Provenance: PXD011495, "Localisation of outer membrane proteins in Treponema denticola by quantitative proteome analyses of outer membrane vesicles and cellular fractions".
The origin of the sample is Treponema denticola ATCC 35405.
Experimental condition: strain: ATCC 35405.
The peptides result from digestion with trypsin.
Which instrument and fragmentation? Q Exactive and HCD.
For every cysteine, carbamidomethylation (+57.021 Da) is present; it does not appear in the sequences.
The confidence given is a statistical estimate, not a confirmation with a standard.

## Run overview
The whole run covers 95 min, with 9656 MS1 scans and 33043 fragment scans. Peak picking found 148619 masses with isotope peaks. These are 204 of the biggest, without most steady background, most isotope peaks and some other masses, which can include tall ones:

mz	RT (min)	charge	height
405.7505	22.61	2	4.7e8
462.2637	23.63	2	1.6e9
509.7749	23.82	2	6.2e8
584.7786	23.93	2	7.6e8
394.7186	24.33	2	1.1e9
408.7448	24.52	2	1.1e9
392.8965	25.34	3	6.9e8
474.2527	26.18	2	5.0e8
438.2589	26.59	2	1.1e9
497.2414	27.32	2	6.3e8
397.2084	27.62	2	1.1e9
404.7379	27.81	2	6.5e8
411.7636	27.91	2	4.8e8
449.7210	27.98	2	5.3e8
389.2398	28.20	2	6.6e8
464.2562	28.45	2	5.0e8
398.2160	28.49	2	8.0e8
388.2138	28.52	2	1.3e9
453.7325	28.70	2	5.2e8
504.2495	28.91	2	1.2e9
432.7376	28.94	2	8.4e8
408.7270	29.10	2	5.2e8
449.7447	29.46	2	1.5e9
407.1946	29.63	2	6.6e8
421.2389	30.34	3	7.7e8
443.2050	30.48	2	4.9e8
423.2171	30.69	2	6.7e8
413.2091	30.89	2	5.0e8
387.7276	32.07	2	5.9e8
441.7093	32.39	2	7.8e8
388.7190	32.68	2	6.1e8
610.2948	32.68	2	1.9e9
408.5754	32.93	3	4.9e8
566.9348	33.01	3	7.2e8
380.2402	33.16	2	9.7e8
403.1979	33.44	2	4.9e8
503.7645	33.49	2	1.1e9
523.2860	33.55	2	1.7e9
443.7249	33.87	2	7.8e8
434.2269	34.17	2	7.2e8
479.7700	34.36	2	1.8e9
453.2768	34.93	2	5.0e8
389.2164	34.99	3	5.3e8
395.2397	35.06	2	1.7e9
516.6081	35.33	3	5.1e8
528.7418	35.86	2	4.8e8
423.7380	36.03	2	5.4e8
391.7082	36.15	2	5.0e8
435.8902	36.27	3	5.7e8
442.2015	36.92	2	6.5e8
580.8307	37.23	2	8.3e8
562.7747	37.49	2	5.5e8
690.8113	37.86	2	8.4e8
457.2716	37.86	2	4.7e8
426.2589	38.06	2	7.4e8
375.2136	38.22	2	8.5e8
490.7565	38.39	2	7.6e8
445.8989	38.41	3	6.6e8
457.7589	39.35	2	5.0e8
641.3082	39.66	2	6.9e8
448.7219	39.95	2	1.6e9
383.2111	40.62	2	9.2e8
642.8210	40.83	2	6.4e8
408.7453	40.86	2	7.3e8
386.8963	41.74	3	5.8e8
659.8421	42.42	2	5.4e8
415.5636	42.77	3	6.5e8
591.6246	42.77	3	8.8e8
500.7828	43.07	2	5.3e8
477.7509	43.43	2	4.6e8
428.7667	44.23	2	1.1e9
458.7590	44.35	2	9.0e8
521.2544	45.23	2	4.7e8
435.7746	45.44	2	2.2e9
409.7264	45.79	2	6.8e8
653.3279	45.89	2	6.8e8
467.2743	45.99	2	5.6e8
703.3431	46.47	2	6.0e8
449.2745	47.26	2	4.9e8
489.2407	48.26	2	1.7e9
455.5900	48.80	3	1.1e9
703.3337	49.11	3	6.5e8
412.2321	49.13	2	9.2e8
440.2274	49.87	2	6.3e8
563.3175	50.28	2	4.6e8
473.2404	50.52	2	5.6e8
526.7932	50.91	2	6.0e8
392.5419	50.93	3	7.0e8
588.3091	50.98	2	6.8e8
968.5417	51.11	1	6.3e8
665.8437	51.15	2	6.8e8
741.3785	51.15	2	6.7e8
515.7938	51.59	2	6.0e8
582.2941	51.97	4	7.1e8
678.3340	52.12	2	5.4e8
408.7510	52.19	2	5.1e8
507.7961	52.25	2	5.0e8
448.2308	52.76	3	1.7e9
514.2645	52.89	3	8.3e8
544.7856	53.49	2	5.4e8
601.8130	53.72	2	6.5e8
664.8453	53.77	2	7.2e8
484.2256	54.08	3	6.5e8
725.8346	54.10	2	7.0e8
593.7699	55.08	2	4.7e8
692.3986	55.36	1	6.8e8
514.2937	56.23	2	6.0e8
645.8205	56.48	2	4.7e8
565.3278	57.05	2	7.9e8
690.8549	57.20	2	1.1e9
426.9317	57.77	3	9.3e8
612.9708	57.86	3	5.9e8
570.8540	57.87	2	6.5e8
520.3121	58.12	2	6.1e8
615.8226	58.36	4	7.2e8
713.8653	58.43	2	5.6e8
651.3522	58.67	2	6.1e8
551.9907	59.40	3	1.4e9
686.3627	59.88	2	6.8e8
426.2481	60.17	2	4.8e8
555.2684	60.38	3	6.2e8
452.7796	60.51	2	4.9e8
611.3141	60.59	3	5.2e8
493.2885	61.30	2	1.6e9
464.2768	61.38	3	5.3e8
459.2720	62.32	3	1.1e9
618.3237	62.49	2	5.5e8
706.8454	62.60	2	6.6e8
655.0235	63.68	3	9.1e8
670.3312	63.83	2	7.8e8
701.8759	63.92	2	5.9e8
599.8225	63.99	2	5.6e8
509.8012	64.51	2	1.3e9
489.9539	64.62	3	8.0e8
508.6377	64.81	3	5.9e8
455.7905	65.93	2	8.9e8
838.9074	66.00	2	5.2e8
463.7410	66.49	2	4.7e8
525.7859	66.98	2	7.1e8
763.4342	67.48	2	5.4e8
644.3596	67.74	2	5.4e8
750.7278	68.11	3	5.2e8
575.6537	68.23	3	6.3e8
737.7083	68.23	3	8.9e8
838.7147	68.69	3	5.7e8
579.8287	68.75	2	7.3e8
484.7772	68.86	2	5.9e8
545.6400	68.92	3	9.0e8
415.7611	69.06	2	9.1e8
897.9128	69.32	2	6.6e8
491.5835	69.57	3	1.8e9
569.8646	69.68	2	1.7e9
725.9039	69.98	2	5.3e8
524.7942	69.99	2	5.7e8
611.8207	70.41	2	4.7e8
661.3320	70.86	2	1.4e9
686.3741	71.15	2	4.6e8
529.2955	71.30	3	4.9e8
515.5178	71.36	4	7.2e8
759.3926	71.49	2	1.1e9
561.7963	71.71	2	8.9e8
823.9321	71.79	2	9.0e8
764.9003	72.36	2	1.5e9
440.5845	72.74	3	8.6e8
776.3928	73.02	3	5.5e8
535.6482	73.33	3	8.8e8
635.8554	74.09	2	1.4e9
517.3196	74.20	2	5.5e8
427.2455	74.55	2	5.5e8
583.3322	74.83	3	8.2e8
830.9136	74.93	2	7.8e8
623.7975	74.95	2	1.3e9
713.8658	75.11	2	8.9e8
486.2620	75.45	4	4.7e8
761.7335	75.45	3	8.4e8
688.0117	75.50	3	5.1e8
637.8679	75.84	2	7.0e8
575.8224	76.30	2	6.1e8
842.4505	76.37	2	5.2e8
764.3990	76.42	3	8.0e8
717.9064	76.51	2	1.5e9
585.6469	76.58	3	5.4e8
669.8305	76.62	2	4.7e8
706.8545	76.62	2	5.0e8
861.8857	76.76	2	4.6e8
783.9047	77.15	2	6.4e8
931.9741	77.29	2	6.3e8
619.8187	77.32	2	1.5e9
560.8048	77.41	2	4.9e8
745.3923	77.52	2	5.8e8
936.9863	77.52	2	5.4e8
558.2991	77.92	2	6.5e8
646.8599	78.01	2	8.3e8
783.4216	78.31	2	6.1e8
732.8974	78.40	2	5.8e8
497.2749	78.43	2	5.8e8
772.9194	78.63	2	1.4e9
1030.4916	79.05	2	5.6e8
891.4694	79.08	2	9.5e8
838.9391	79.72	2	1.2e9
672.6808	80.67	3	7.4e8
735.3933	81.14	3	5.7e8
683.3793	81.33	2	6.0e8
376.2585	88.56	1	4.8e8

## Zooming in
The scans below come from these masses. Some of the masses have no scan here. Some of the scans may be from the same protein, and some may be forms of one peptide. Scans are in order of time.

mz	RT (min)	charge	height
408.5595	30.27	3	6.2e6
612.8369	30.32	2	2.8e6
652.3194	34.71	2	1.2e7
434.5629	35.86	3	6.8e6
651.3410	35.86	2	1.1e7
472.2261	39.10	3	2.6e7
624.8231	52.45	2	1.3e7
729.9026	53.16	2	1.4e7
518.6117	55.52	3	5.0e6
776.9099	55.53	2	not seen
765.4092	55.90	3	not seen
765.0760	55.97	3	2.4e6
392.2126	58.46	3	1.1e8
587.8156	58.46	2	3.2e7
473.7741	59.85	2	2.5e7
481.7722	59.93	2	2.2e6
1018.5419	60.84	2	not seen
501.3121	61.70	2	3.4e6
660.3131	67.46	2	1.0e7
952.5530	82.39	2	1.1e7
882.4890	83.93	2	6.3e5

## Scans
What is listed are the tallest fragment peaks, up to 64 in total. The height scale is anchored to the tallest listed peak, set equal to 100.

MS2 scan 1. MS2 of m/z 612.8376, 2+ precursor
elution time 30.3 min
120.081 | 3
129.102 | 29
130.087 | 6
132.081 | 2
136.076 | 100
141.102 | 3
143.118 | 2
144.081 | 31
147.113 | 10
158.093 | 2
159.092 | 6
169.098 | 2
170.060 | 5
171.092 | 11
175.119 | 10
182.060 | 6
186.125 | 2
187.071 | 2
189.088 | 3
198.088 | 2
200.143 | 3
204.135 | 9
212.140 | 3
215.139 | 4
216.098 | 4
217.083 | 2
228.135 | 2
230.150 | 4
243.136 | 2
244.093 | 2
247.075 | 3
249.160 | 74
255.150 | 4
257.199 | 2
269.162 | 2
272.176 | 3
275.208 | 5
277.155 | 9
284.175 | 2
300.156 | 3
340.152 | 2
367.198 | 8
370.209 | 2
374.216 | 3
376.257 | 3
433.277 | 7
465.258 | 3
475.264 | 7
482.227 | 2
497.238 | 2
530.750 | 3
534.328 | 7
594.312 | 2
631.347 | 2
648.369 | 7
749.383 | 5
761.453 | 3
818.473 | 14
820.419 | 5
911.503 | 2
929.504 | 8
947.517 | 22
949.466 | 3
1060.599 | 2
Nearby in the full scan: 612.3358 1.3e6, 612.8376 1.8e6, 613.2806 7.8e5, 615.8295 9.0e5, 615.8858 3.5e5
Shortlist:
1. YIEGLNTGTKK with an M+1 precursor, probability 99%
From: a variant or close relative of Peptidase A2 domain-containing protein (TDE_2520, Q73JW7)
Explained peaks:
  129.10 y1-H2O
  130.09 y1-NH3
  136.08 immonium Y
  147.11 y1
  187.07 internal-EG
  198.09 internal-NT-H2O
  212.14 internal-TK-H2O
  215.14 internal-IE-CO
  216.10 internal-NT
  228.14 internal-LN
  230.15 internal-TK
  243.14 internal-IE
  249.16 a2
  257.20 y2-H2O
  275.21 y2
  277.16 b2
  300.16 internal-IEG
  376.26 y3
  433.28 y4
  465.26 y9-H2O++
  534.33 y5
  631.35 y6-NH3
  648.37 y6
  761.45 y7
  818.47 y8
  929.50 y9-H2O
  947.52 y9
  949.47 b9
  1060.60 y10

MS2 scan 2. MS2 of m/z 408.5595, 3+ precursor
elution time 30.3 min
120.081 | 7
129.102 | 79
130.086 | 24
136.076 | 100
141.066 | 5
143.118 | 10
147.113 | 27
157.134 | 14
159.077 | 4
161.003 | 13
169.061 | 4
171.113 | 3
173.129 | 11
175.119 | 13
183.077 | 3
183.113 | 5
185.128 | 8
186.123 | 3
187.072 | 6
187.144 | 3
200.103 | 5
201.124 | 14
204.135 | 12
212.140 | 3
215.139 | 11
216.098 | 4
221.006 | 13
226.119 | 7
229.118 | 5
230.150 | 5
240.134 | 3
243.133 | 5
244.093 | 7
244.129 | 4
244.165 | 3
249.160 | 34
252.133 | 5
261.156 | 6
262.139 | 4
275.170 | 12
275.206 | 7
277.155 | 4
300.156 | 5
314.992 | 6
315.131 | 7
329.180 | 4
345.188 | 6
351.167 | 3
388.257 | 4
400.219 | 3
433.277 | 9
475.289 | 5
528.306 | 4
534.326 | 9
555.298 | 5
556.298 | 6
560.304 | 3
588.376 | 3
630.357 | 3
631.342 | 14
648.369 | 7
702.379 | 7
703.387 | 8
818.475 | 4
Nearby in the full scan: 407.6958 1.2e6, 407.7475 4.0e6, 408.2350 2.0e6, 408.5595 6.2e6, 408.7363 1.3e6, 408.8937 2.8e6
Shortlist:
1. YIEGLNTGTKK, probability 99%
From: a variant or close relative of Peptidase A2 domain-containing protein (TDE_2520, Q73JW7)
Explained peaks:
  129.10 y1-H2O
  130.09 y1-NH3
  136.08 immonium Y
  147.11 y1
  249.16 a2
  275.21 y2
  277.16 b2
  300.16 internal-IEG
  329.18 internal-LNT
  433.28 y4
  534.33 y5
  630.36 y6-H2O
  631.34 y6-NH3
  648.37 y6
  818.48 y8

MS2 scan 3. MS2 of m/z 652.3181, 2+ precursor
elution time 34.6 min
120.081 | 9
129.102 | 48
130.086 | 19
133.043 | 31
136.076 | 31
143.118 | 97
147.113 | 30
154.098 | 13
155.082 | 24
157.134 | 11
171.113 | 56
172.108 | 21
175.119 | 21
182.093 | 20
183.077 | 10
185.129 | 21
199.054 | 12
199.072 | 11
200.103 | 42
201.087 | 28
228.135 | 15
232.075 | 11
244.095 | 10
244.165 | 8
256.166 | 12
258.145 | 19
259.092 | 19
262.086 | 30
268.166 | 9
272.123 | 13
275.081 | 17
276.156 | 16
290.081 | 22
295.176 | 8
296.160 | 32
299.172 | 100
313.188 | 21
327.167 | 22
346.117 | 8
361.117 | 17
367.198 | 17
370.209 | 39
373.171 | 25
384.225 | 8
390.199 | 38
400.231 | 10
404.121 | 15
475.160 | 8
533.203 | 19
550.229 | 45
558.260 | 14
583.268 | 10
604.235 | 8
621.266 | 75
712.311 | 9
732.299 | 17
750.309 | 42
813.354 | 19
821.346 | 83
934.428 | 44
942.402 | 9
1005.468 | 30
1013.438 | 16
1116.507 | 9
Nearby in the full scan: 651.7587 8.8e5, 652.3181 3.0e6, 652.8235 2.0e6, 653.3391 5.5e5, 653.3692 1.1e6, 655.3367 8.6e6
Shortlist:
1. AVQALAEACNEK, probability 99%
From: Peptidase A2 domain-containing protein (TDE_2520, Q73JW7)
Explained peaks:
  129.10 y1-H2O
  130.09 y1-NH3
  133.04 immonium C(cam)
  143.12 a2
  147.11 y1
  157.13 internal-AL-CO
  171.11 b2
  172.11 internal-QA-CO
  183.08 internal-AE-H2O
  185.13 internal-AL
  200.10 internal-QA
  201.09 internal-AE
  228.14 internal-VQ
  232.08 internal-AC
  244.10 internal-NE
  256.17 internal-ALA
  258.15 y2-H2O
  272.12 internal-AEA
  275.08 internal-CN
  276.16 y2
  299.17 b3
  313.19 internal-QAL
  346.12 internal-ACN
  370.21 b4
  373.17 y3-NH3
  384.23 internal-QALA
  390.20 y3
  404.12 internal-CNE
  475.16 internal-EACN
  533.20 y4-NH3
  550.23 y4
  558.26 y10-H2O++
  604.24 y5-NH3
  621.27 y5
  732.30 y6-H2O
  750.31 y6
  821.35 y7
  934.43 y8
  1005.47 y9
  1116.51 y10-NH3
Likely co-fragmented peptide: CEAETEFTCR, charge 2, m/z 651.76; its peaks: y1 175.12, b2 290.08, b3 361.12, y4 583.27, y5 712.31, y6 813.35, y7 942.40, y8 1013.44

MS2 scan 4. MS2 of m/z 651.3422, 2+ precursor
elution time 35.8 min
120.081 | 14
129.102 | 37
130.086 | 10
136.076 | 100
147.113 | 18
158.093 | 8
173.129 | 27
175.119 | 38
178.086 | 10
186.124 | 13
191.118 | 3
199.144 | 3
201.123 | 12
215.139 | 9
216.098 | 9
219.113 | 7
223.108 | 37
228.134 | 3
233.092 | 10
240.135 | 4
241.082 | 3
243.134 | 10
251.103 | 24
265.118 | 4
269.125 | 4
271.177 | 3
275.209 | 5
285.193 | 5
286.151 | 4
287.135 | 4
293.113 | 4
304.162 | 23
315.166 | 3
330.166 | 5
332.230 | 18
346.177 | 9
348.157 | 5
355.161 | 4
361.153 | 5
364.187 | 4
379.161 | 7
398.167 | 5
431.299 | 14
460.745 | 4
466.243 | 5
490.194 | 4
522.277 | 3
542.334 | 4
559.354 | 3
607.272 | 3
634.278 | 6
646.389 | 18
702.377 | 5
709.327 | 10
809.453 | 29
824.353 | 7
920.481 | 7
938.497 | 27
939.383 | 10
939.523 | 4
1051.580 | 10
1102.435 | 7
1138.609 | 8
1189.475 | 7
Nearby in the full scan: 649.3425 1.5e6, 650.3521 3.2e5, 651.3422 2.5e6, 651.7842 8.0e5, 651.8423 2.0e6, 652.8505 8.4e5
Shortlist:
1. YSIEYSQVGKK, probability 99%
From: Peptidase A2 domain-containing protein (TDE_2520, Q73JW7)
Explained peaks:
  129.10 y1-H2O
  130.09 y1-NH3
  136.08 immonium Y
  147.11 y1
  173.13 internal-SI-CO
  186.12 internal-GK
  201.12 internal-SI
  215.14 internal-IE-CO
  216.10 internal-SQ
  223.11 a2
  228.13 internal-QV
  233.09 b2-H2O
  243.13 internal-IE
  251.10 b2
  265.12 internal-EY-CO
  275.21 y2
  285.19 internal-VGK
  293.11 internal-EY
  315.17 internal-SQV
  330.17 internal-SIE
  332.23 y3
  346.18 b3-H2O
  361.15 internal-YSQ-H2O
  364.19 b3
  379.16 internal-YSQ
  431.30 y4
  460.75 y8-H2O++
  542.33 y5-NH3
  559.35 y5
  646.39 y6
  809.45 y7
  920.48 y8-H2O
  938.50 y8
  1051.58 y9
  1138.61 y10

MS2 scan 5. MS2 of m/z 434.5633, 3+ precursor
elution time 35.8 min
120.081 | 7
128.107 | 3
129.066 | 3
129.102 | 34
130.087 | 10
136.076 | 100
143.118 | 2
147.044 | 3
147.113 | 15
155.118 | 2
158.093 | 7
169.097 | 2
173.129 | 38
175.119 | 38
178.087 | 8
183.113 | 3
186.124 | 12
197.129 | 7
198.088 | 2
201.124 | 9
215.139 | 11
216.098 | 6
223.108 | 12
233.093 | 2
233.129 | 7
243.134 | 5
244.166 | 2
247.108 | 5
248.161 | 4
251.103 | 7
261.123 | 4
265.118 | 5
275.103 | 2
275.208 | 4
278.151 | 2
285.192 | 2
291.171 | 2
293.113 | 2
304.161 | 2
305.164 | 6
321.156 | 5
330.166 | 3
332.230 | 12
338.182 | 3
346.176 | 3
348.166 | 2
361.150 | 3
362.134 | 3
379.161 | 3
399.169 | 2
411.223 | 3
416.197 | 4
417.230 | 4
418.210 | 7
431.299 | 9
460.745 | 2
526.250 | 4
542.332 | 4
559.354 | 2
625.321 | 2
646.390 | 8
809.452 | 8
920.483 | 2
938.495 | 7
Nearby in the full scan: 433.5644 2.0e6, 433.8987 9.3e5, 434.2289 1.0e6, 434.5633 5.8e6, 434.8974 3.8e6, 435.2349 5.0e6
Same neutral mass as scan 4, at another charge and at about the same time. The peaks in common include that scan's y1, y2, y3, y4, y5, y6, y7 and y8.
Shortlist:
1. YSIEYSQVGKK, probability 99%
From: Peptidase A2 domain-containing protein (TDE_2520, Q73JW7)
Explained peaks:
  129.10 y1-H2O
  130.09 y1-NH3
  136.08 immonium Y
  147.11 y1
  173.13 internal-SI-CO
  183.11 internal-SI-H2O
  186.12 internal-GK
  198.09 internal-SQ-H2O
  201.12 internal-SI
  215.14 internal-IE-CO
  216.10 internal-SQ
  223.11 a2
  233.09 b2-H2O
  243.13 internal-IE
  251.10 b2
  265.12 internal-EY-CO
  275.10 internal-EY-H2O
  275.21 y2
  285.19 internal-VGK
  293.11 internal-EY
  330.17 internal-SIE
  332.23 y3
  346.18 b3-H2O
  361.15 internal-YSQ-H2O
  379.16 internal-YSQ
  431.30 y4
  460.75 y8-H2O++
  542.33 y5-NH3
  559.35 y5
  646.39 y6
  809.45 y7
  920.48 y8-H2O
  938.50 y8

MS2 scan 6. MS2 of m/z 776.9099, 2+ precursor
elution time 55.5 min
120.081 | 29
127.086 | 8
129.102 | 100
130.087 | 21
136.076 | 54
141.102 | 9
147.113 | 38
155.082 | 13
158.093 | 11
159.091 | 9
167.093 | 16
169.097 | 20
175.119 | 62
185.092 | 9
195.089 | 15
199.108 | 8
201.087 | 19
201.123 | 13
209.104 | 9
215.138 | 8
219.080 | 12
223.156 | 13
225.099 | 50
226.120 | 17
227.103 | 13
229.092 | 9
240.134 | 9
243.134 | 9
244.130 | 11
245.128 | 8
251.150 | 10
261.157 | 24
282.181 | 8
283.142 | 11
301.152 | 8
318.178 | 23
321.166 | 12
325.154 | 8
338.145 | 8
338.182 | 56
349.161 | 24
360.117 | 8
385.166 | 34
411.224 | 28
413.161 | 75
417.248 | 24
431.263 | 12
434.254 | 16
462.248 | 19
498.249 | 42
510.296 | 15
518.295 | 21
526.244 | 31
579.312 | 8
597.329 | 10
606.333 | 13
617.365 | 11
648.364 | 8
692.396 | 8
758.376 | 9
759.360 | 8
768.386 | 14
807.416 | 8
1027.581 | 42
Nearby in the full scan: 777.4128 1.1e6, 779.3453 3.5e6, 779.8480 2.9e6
Shortlist:
1. M(+15.99)AGHIPAIEVSIGNK, probability 99%
From: Peptidase A2 domain-containing protein (TDE_2520, Q73JW7)
Explained peaks:
  129.10 y1-H2O
  130.09 y1-NH3
  147.11 y1
  155.08 b2-CH4SO
  219.08 b2
  244.13 y2-NH3
  261.16 y2
  282.18 internal-IPA
  301.15 y3-NH3
  318.18 y3
  349.16 b4-CH4SO
  385.17 a4
  411.22 internal-PAIE
  413.16 b4
  431.26 y4
  462.25 b5-CH4SO
  498.25 a5
  510.30 internal-PAIEV
  518.30 y5
  526.24 b5
  597.33 internal-PAIEVS
  617.37 y6
  807.42 b8
  1027.58 y10

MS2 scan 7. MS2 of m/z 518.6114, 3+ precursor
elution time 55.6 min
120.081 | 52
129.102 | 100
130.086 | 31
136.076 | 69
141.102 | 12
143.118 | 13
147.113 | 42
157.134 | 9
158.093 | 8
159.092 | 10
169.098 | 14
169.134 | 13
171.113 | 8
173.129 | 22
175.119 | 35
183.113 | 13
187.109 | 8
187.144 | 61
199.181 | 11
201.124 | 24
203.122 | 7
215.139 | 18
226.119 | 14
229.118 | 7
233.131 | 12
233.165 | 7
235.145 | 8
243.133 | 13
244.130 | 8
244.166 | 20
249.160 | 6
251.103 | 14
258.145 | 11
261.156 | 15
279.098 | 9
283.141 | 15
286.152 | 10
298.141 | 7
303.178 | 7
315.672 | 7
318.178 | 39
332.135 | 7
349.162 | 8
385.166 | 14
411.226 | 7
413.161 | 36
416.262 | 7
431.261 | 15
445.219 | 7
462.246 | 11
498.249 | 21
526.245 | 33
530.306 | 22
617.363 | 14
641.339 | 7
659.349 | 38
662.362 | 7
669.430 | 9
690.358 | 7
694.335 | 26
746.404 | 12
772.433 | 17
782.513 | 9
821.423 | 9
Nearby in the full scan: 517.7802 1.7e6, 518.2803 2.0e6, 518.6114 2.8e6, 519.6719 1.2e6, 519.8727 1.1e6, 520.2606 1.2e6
Shortlist:
1. M(+15.99)AGHIPAIEVSIGNK with an M+1 precursor, probability 95%
From: Peptidase A2 domain-containing protein (TDE_2520, Q73JW7)
Explained peaks:
  129.10 y1-H2O
  130.09 y1-NH3
  147.11 y1
  244.13 y2-NH3
  258.15 internal-SIG
  261.16 y2
  318.18 y3
  349.16 b4-CH4SO
  385.17 a4
  411.23 internal-PAIE
  413.16 b4
  431.26 y4
  462.25 b5-CH4SO
  498.25 a5
  526.25 b5
  617.36 y6
  694.34 b7
  746.40 y7

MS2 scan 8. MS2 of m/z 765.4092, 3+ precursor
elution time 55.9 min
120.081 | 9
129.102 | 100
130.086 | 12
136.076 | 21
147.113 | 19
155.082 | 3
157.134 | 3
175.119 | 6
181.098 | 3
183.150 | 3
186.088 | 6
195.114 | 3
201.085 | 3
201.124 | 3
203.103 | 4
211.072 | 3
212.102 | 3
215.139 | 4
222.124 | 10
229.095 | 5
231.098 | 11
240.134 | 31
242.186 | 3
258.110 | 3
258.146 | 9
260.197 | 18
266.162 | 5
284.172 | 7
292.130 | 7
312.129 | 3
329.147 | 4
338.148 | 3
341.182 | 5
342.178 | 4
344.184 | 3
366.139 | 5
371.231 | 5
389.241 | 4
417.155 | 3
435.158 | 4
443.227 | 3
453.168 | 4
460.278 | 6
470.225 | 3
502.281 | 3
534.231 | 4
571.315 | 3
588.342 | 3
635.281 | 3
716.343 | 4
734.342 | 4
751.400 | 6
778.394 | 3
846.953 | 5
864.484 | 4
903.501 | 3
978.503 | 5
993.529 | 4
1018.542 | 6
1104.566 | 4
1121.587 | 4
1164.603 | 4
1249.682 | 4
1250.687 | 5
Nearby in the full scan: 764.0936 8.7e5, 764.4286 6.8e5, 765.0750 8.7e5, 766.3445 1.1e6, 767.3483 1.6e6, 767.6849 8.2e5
Shortlist:
1. EKTELSGAGGIKQEIYQAELK with an M+2 precursor, probability 98%
From: Peptidase A2 domain-containing protein (TDE_2520, Q73JW7)
Explained peaks:
  129.10 y1-H2O
  130.09 y1-NH3
  136.08 immonium Y
  147.11 y1
  186.09 internal-GAG
  240.13 b2-H2O
  242.19 y2-H2O
  258.15 b2
  260.20 y2
  329.15 internal-QAE
  341.18 b3-H2O
  344.18 internal-TEL
  371.23 y3-H2O
  389.24 y3
  460.28 y4
  470.23 b4-H2O
  571.32 y5-NH3
  588.34 y5
  751.40 y6
  864.48 y7
  993.53 y8
  1104.57 y9-NH3
  1121.59 y9
  1249.68 y10
  1250.69 y10 isotope

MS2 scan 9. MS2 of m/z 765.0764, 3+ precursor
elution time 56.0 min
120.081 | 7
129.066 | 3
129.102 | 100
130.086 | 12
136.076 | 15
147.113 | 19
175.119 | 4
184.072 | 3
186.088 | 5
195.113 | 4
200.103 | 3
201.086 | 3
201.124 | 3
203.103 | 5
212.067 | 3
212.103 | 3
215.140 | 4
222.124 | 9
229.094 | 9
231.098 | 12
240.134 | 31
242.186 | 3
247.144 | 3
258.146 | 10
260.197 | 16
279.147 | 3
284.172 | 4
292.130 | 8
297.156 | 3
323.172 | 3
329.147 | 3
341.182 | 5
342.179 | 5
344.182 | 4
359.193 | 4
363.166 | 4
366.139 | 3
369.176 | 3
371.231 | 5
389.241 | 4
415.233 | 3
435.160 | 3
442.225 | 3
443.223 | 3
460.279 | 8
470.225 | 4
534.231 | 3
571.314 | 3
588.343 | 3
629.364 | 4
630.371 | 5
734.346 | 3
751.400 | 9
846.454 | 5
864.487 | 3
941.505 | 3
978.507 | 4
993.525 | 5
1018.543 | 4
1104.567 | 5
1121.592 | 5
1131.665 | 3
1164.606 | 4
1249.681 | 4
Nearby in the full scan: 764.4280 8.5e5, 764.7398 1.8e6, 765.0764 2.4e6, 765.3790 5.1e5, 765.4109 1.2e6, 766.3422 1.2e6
Shortlist:
1. EKTELSGAGGIKQEIYQAELK with an M+1 precursor, probability 99%
From: Peptidase A2 domain-containing protein (TDE_2520, Q73JW7)
Explained peaks:
  129.10 y1-H2O
  130.09 y1-NH3
  136.08 immonium Y
  147.11 y1
  186.09 internal-GAG
  240.13 b2-H2O
  242.19 y2-H2O
  258.15 b2
  260.20 y2
  329.15 internal-QAE
  341.18 b3-H2O
  344.18 internal-TEL
  359.19 b3
  363.17 internal-YQA
  371.23 y3-H2O
  389.24 y3
  460.28 y4
  470.23 b4-H2O
  571.31 y5-NH3
  588.34 y5
  751.40 y6
  846.45 y16++
  864.49 y7
  993.53 y8
  1104.57 y9-NH3
  1121.59 y9
  1249.68 y10

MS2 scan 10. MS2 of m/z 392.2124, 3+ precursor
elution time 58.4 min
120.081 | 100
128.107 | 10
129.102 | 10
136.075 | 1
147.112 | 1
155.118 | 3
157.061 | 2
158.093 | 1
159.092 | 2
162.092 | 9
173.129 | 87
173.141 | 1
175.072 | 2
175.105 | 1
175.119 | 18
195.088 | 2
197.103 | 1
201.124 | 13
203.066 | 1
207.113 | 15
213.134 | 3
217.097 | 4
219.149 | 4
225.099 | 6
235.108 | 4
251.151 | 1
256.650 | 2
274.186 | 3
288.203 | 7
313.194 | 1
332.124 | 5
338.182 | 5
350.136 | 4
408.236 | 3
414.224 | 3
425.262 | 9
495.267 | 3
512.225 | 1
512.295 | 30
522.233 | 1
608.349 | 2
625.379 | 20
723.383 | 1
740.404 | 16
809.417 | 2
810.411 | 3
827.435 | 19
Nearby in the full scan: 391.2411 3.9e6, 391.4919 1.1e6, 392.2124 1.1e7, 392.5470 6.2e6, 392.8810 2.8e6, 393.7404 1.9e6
Shortlist:
1. TVFSDISHLR, probability 99%
From: Peptidase A2 domain-containing protein (TDE_2520, Q73JW7)
Explained peaks:
  120.08 immonium F
  158.09 y1-NH3
  173.13 a2
  175.07 internal-SD-CO
  175.12 y1
  197.10 internal-SH-CO
  201.12 b2
  203.07 internal-SD
  207.11 internal-FS-CO
  213.13 y3++
  217.10 internal-FS-H2O
  225.10 internal-SH
  235.11 internal-FS
  251.15 internal-HL
  256.65 y4++
  288.20 y2
  313.19 y5++
  332.12 internal-FSD-H2O
  338.18 internal-ISH
  350.14 internal-FSD
  408.24 y3-NH3
  414.22 y7++
  425.26 y3
  495.27 y4-NH3
  512.30 y4
  608.35 y5-NH3
  625.38 y5
  723.38 y6-NH3
  740.40 y6
  809.42 y7-H2O
  810.41 y7-NH3
  827.44 y7

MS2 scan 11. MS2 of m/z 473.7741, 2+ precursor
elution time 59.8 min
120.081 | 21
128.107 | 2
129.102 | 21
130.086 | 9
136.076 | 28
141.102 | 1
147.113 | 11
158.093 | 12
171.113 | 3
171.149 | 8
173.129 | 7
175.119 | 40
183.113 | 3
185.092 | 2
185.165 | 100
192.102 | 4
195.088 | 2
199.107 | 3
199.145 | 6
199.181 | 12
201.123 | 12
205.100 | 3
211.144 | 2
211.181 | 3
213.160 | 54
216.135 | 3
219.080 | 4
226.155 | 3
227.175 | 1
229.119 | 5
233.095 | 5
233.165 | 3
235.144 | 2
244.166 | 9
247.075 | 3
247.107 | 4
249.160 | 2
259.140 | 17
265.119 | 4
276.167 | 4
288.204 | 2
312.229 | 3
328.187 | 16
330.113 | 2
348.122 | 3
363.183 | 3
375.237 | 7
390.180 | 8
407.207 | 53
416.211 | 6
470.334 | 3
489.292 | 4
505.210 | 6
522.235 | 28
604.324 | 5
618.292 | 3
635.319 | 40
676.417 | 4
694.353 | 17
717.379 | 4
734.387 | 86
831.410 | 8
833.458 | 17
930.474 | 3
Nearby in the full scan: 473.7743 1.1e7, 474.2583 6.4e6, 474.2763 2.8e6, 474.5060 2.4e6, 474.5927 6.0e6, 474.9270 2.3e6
Shortlist:
1. IVVLDMTR, probability 99%
From: Peptidase A2 domain-containing protein (TDE_2520, Q73JW7)
Explained peaks:
  158.09 y1-NH3
  171.15 internal-VV-CO
  175.12 y1
  185.17 a2
  199.15 internal-VV
  201.12 internal-LD-CO
  205.10 internal-MT-CO
  213.16 b2
  219.08 internal-DM-CO
  229.12 internal-LD
  233.10 internal-MT
  247.08 internal-DM
  259.14 y2-NH3
  276.17 y2
  312.23 b3
  328.19 internal-VLD
  330.11 internal-DMT-H2O
  348.12 internal-DMT
  390.18 y3-NH3
  407.21 y3
  505.21 y4-NH3
  522.24 y4
  618.29 y5-NH3
  635.32 y5
  734.39 y6
  833.46 y7

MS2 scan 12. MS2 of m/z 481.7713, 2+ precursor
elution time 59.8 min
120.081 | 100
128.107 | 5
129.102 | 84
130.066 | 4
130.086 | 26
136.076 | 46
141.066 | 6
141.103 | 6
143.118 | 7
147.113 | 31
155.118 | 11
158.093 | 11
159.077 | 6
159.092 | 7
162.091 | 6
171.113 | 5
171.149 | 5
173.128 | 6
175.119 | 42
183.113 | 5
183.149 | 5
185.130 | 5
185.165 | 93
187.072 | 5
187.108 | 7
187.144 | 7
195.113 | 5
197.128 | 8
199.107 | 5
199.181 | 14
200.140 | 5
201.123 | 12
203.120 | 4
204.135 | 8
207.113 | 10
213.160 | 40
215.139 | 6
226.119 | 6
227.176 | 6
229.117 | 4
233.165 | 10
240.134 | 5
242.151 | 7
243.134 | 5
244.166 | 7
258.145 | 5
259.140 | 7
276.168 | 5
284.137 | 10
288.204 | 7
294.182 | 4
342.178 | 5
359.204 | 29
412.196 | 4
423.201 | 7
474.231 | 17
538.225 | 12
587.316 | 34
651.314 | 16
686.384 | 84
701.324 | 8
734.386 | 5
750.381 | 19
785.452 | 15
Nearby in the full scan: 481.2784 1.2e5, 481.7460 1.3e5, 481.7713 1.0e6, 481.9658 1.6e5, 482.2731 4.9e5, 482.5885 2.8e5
Against scan 11, the neutral mass is about 15.99 Da heavier. The peaks in common include scan 11's b2, y1 and y2. Shifted by that mass: scan 11's y3 to 423.20, y4 to 538.23, y5 to 651.31, y6 to 750.38.
Shortlist:
1. IVVLDM(+15.99)TR, probability 99%
From: Peptidase A2 domain-containing protein (TDE_2520, Q73JW7)
Explained peaks:
  158.09 y1-NH3
  175.12 y1
  185.17 a2
  213.16 b2
  259.14 y2-NH3
  276.17 y2
  359.20 y3-CH4SO
  423.20 y3
  474.23 y4-CH4SO
  538.23 y4
  587.32 y5-CH4SO
  651.31 y5
  686.38 y6-CH4SO
  750.38 y6
  785.45 y7-CH4SO

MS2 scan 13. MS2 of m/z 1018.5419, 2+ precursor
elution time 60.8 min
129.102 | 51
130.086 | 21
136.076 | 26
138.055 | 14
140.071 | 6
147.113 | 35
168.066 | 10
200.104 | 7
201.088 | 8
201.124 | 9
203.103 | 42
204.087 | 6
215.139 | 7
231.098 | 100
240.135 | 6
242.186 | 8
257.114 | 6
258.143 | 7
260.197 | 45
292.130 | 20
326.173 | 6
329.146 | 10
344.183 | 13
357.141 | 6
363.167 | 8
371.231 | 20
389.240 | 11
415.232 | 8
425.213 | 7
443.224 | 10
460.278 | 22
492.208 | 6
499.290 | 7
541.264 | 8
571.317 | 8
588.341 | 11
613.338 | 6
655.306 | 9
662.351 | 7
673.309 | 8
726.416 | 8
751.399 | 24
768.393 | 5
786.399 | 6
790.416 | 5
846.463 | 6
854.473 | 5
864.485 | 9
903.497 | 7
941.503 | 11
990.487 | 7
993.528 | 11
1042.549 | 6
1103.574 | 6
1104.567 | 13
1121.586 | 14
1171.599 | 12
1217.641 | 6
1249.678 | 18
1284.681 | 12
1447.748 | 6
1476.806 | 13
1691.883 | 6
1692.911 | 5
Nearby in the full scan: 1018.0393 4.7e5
Shortlist:
1. TELSGAGGIKQEIYQAELK with an M+1 precursor, probability 99%
From: Peptidase A2 domain-containing protein (TDE_2520, Q73JW7)
Explained peaks:
  129.10 y1-H2O
  130.09 y1-NH3
  136.08 immonium Y
  147.11 y1
  200.10 internal-QA
  201.09 internal-AE
  201.12 internal-LS
  203.10 a2
  231.10 b2
  240.14 internal-LSG-H2O
  242.19 y2-H2O
  258.14 internal-LSG
  260.20 y2
  292.13 internal-YQ
  326.17 b3-H2O
  329.15 internal-QAE
  344.18 b3
  363.17 internal-YQA
  371.23 y3-H2O
  389.24 y3
  460.28 y4
  492.21 internal-YQAE
  499.29 internal-IKQE
  541.26 b6-H2O
  588.34 y5
  655.31 b8-H2O
  751.40 y6
  768.39 b9-H2O
  786.40 b9
  864.49 y7
  993.53 y8
  1042.55 b11
  1103.57 y9-H2O
  1104.57 y9-NH3
  1121.59 y9
  1171.60 b12
  1249.68 y10
  1284.68 b13
  1447.75 b14
  1476.81 y13
  1691.88 y16

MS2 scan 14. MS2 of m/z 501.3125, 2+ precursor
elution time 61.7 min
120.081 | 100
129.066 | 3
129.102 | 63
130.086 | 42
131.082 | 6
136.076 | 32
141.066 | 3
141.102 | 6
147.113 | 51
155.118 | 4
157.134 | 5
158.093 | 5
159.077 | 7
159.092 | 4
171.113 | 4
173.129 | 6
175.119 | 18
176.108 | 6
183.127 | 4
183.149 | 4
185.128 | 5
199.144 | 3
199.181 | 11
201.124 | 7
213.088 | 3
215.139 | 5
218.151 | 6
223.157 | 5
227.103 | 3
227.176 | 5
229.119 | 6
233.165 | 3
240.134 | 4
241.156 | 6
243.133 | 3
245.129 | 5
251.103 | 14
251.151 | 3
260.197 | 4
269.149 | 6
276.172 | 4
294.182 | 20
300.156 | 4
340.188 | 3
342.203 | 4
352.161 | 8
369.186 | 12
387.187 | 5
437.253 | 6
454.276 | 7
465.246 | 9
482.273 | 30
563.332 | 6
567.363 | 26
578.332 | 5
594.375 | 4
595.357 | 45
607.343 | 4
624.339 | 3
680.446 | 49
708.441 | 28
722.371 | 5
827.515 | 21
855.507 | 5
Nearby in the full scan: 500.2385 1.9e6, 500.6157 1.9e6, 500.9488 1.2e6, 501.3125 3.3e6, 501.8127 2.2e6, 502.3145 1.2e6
Shortlist:
1. (+26.02)-RGEIILFK, probability 80%
2. other, probability 20%
From: Peptidase A2 domain-containing protein (TDE_2520, Q73JW7), if the peptide is right
Explained peaks:
  120.08 immonium F
  129.10 y1-H2O
  130.09 y1-NH3
  147.11 y1
  183.13 b1
  199.18 internal-II-CO
  215.14 internal-EI-CO
  227.18 internal-II
  243.13 internal-EI
  276.17 y2-H2O
  294.18 y2
  300.16 internal-GEI
  352.16 b3-NH3
  369.19 b3
  454.28 a4
  465.25 b4-NH3
  482.27 b4
  567.36 a5
  578.33 b5-NH3
  595.36 b5
  680.45 a6
  708.44 b6
  827.52 a7
  855.51 b7

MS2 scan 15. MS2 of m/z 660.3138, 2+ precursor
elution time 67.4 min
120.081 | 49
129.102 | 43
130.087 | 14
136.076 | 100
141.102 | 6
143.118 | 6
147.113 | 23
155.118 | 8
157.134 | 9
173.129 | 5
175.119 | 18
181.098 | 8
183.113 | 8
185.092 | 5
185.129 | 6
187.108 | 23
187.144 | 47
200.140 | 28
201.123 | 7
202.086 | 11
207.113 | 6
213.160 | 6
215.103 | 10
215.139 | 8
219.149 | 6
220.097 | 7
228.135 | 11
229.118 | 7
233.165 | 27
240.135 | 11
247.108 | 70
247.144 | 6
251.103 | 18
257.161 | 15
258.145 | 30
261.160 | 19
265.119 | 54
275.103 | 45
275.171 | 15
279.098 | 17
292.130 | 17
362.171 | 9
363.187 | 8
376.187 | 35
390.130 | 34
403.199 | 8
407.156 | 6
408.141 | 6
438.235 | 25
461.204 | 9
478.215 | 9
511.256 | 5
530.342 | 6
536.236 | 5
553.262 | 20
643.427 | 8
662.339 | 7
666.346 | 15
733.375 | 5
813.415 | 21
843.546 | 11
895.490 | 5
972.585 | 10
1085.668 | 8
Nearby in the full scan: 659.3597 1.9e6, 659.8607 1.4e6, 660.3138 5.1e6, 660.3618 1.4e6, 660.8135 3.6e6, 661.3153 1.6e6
Shortlist:
1. EYDVFLDYQK, probability 99%
From: Peptidase A2 domain-containing protein (TDE_2520, Q73JW7)
Explained peaks:
  120.08 immonium F
  129.10 y1-H2O
  130.09 y1-NH3
  136.08 immonium Y
  147.11 y1
  187.11 internal-DV-CO
  201.12 internal-LD-CO
  215.10 internal-DV
  219.15 internal-VF-CO
  229.12 internal-LD
  233.17 internal-FL-CO
  247.14 internal-VF
  251.10 internal-YD-CO
  257.16 y2-H2O
  258.15 y2-NH3
  261.16 internal-FL
  265.12 a2
  275.10 b2-H2O
  275.17 y2
  279.10 internal-YD
  292.13 internal-YQ
  362.17 internal-DVF
  376.19 internal-FLD
  390.13 b3-H2O
  407.16 internal-DYQ
  408.14 b3
  438.24 y3
  536.24 y4-NH3
  553.26 y4
  666.35 y5
  813.42 y6

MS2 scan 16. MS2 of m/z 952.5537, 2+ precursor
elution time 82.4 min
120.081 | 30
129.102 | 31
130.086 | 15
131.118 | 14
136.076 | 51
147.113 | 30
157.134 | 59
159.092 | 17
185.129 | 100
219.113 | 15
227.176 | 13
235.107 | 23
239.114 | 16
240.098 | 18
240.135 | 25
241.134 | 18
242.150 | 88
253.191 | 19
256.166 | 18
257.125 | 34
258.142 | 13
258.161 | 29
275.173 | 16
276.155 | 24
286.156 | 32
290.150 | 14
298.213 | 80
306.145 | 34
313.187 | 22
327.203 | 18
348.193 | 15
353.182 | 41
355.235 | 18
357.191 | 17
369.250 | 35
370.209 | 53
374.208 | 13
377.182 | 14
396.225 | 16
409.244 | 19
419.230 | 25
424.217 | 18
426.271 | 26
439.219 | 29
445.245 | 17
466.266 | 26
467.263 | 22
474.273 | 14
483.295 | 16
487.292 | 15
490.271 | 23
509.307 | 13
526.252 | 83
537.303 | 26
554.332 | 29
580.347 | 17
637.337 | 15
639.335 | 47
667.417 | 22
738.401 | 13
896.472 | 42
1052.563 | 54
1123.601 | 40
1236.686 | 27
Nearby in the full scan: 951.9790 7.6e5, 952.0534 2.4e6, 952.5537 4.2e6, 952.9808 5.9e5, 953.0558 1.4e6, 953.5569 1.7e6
Shortlist:
1. AILQQLLAGVGTVISYEK with an M+1 precursor, probability 99%
From: Peptidase A2 domain-containing protein (TDE_2520, Q73JW7)
Explained peaks:
  129.10 y1-H2O
  130.09 y1-NH3
  136.08 immonium Y
  147.11 y1
  157.13 a2
  185.13 b2
  227.18 internal-IL
  242.15 internal-LQ
  257.13 internal-QQ
  258.14 y2-H2O
  276.16 y2
  298.21 b3
  355.24 internal-ILQ
  370.21 internal-LQQ
  409.24 b4-NH3
  426.27 b4
  439.22 y3
  483.30 internal-ILQQ
  526.25 y4
  537.30 b5-NH3
  554.33 b5
  639.34 y5
  667.42 b6
  738.40 y6
  896.47 y8
  1052.56 y10
  1123.60 y11
  1236.69 y12

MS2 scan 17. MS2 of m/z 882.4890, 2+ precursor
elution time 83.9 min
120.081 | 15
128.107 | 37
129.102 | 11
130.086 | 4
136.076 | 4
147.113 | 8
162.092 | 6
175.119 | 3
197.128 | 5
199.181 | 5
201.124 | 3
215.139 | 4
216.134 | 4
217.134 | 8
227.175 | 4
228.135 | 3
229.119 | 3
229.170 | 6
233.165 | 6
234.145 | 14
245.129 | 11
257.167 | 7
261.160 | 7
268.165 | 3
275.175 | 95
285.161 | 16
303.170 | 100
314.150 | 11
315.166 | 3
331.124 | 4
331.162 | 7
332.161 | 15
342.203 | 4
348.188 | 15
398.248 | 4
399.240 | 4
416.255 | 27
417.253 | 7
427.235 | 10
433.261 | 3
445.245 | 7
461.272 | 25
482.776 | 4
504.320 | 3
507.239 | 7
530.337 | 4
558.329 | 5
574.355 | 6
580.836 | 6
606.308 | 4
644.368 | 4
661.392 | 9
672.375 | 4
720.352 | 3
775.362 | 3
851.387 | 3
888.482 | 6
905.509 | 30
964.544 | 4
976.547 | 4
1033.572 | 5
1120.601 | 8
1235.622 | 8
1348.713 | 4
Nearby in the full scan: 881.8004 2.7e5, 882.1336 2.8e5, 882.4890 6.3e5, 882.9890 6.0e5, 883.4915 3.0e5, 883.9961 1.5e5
Shortlist:
1. (+42.01)-LFLLDSGAPFSILNSK, probability 85%
2. other, probability 15%
From: Peptidase A2 domain-containing protein (TDE_2520, Q73JW7)
Explained peaks:
  120.08 immonium F
  128.11 a1
  129.10 y1-H2O
  130.09 y1-NH3
  147.11 y1
  199.18 internal-LL-CO
  201.12 internal-SI
  216.13 y2-H2O
  217.13 internal-PF-CO
  227.18 internal-LL
  228.14 internal-LN
  229.12 internal-LD
  233.17 internal-FL-CO
  234.15 y2
  245.13 internal-PF
  261.16 internal-FL
  275.18 a2
  285.16 b2-H2O
  303.17 b2
  314.15 internal-PFS-H2O
  315.17 internal-LNS
  331.12 internal-DSGA
  331.16 y3-NH3
  332.16 internal-PFS
  342.20 internal-LLD
  348.19 y3
  398.25 b3-H2O
  416.26 b3
  445.25 internal-PFSI
  461.27 y4
  558.33 internal-PFSIL
  574.36 y5
  644.37 b5
  661.39 y6
  672.38 internal-PFSILN
  888.48 y8-NH3
  905.51 y8
  976.55 y9
  1033.57 y10
  1120.60 y11
  1235.62 y12
  1348.71 y13

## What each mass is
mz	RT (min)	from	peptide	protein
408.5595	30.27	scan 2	YIEGLNTGTKK	a variant or close relative of Peptidase A2 domain-containing protein (Q73JW7)
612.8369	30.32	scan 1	YIEGLNTGTKK with an M+1 precursor	a variant or close relative of Peptidase A2 domain-containing protein (Q73JW7)
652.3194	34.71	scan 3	AVQALAEACNEK	Peptidase A2 domain-containing protein (Q73JW7)
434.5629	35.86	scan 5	YSIEYSQVGKK	Peptidase A2 domain-containing protein (Q73JW7)
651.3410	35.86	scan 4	YSIEYSQVGKK	Peptidase A2 domain-containing protein (Q73JW7)
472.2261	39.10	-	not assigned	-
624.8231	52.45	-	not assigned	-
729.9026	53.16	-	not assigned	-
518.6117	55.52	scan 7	M(+15.99)AGHIPAIEVSIGNK with an M+1 precursor	Peptidase A2 domain-containing protein (Q73JW7)
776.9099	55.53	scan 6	M(+15.99)AGHIPAIEVSIGNK	Peptidase A2 domain-containing protein (Q73JW7)
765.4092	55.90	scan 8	EKTELSGAGGIKQEIYQAELK with an M+2 precursor	Peptidase A2 domain-containing protein (Q73JW7)
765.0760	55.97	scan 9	EKTELSGAGGIKQEIYQAELK with an M+1 precursor	Peptidase A2 domain-containing protein (Q73JW7)
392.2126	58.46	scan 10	TVFSDISHLR	Peptidase A2 domain-containing protein (Q73JW7)
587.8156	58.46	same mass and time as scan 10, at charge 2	TVFSDISHLR	Peptidase A2 domain-containing protein (Q73JW7)
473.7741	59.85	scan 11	IVVLDMTR	Peptidase A2 domain-containing protein (Q73JW7)
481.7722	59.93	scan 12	IVVLDM(+15.99)TR	Peptidase A2 domain-containing protein (Q73JW7)
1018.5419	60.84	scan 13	TELSGAGGIKQEIYQAELK with an M+1 precursor	Peptidase A2 domain-containing protein (Q73JW7)
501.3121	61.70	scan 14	(+26.02)-RGEIILFK (uncertain)	Peptidase A2 domain-containing protein (Q73JW7), if the peptide is right
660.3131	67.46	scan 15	EYDVFLDYQK	Peptidase A2 domain-containing protein (Q73JW7)
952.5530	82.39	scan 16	AILQQLLAGVGTVISYEK with an M+1 precursor	Peptidase A2 domain-containing protein (Q73JW7)
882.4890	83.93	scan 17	(+42.01)-LFLLDSGAPFSILNSK	Peptidase A2 domain-containing protein (Q73JW7)

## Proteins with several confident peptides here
- Scans 1, 2, 3, 4, 5, 6, 7, 8, 9, 10, 11, 12, 13, 15, 16 and 17: 11 peptides of Peptidase A2 domain-containing protein (TDE_2520, Q73JW7) or of its close relatives. Scan 14 may belong here too.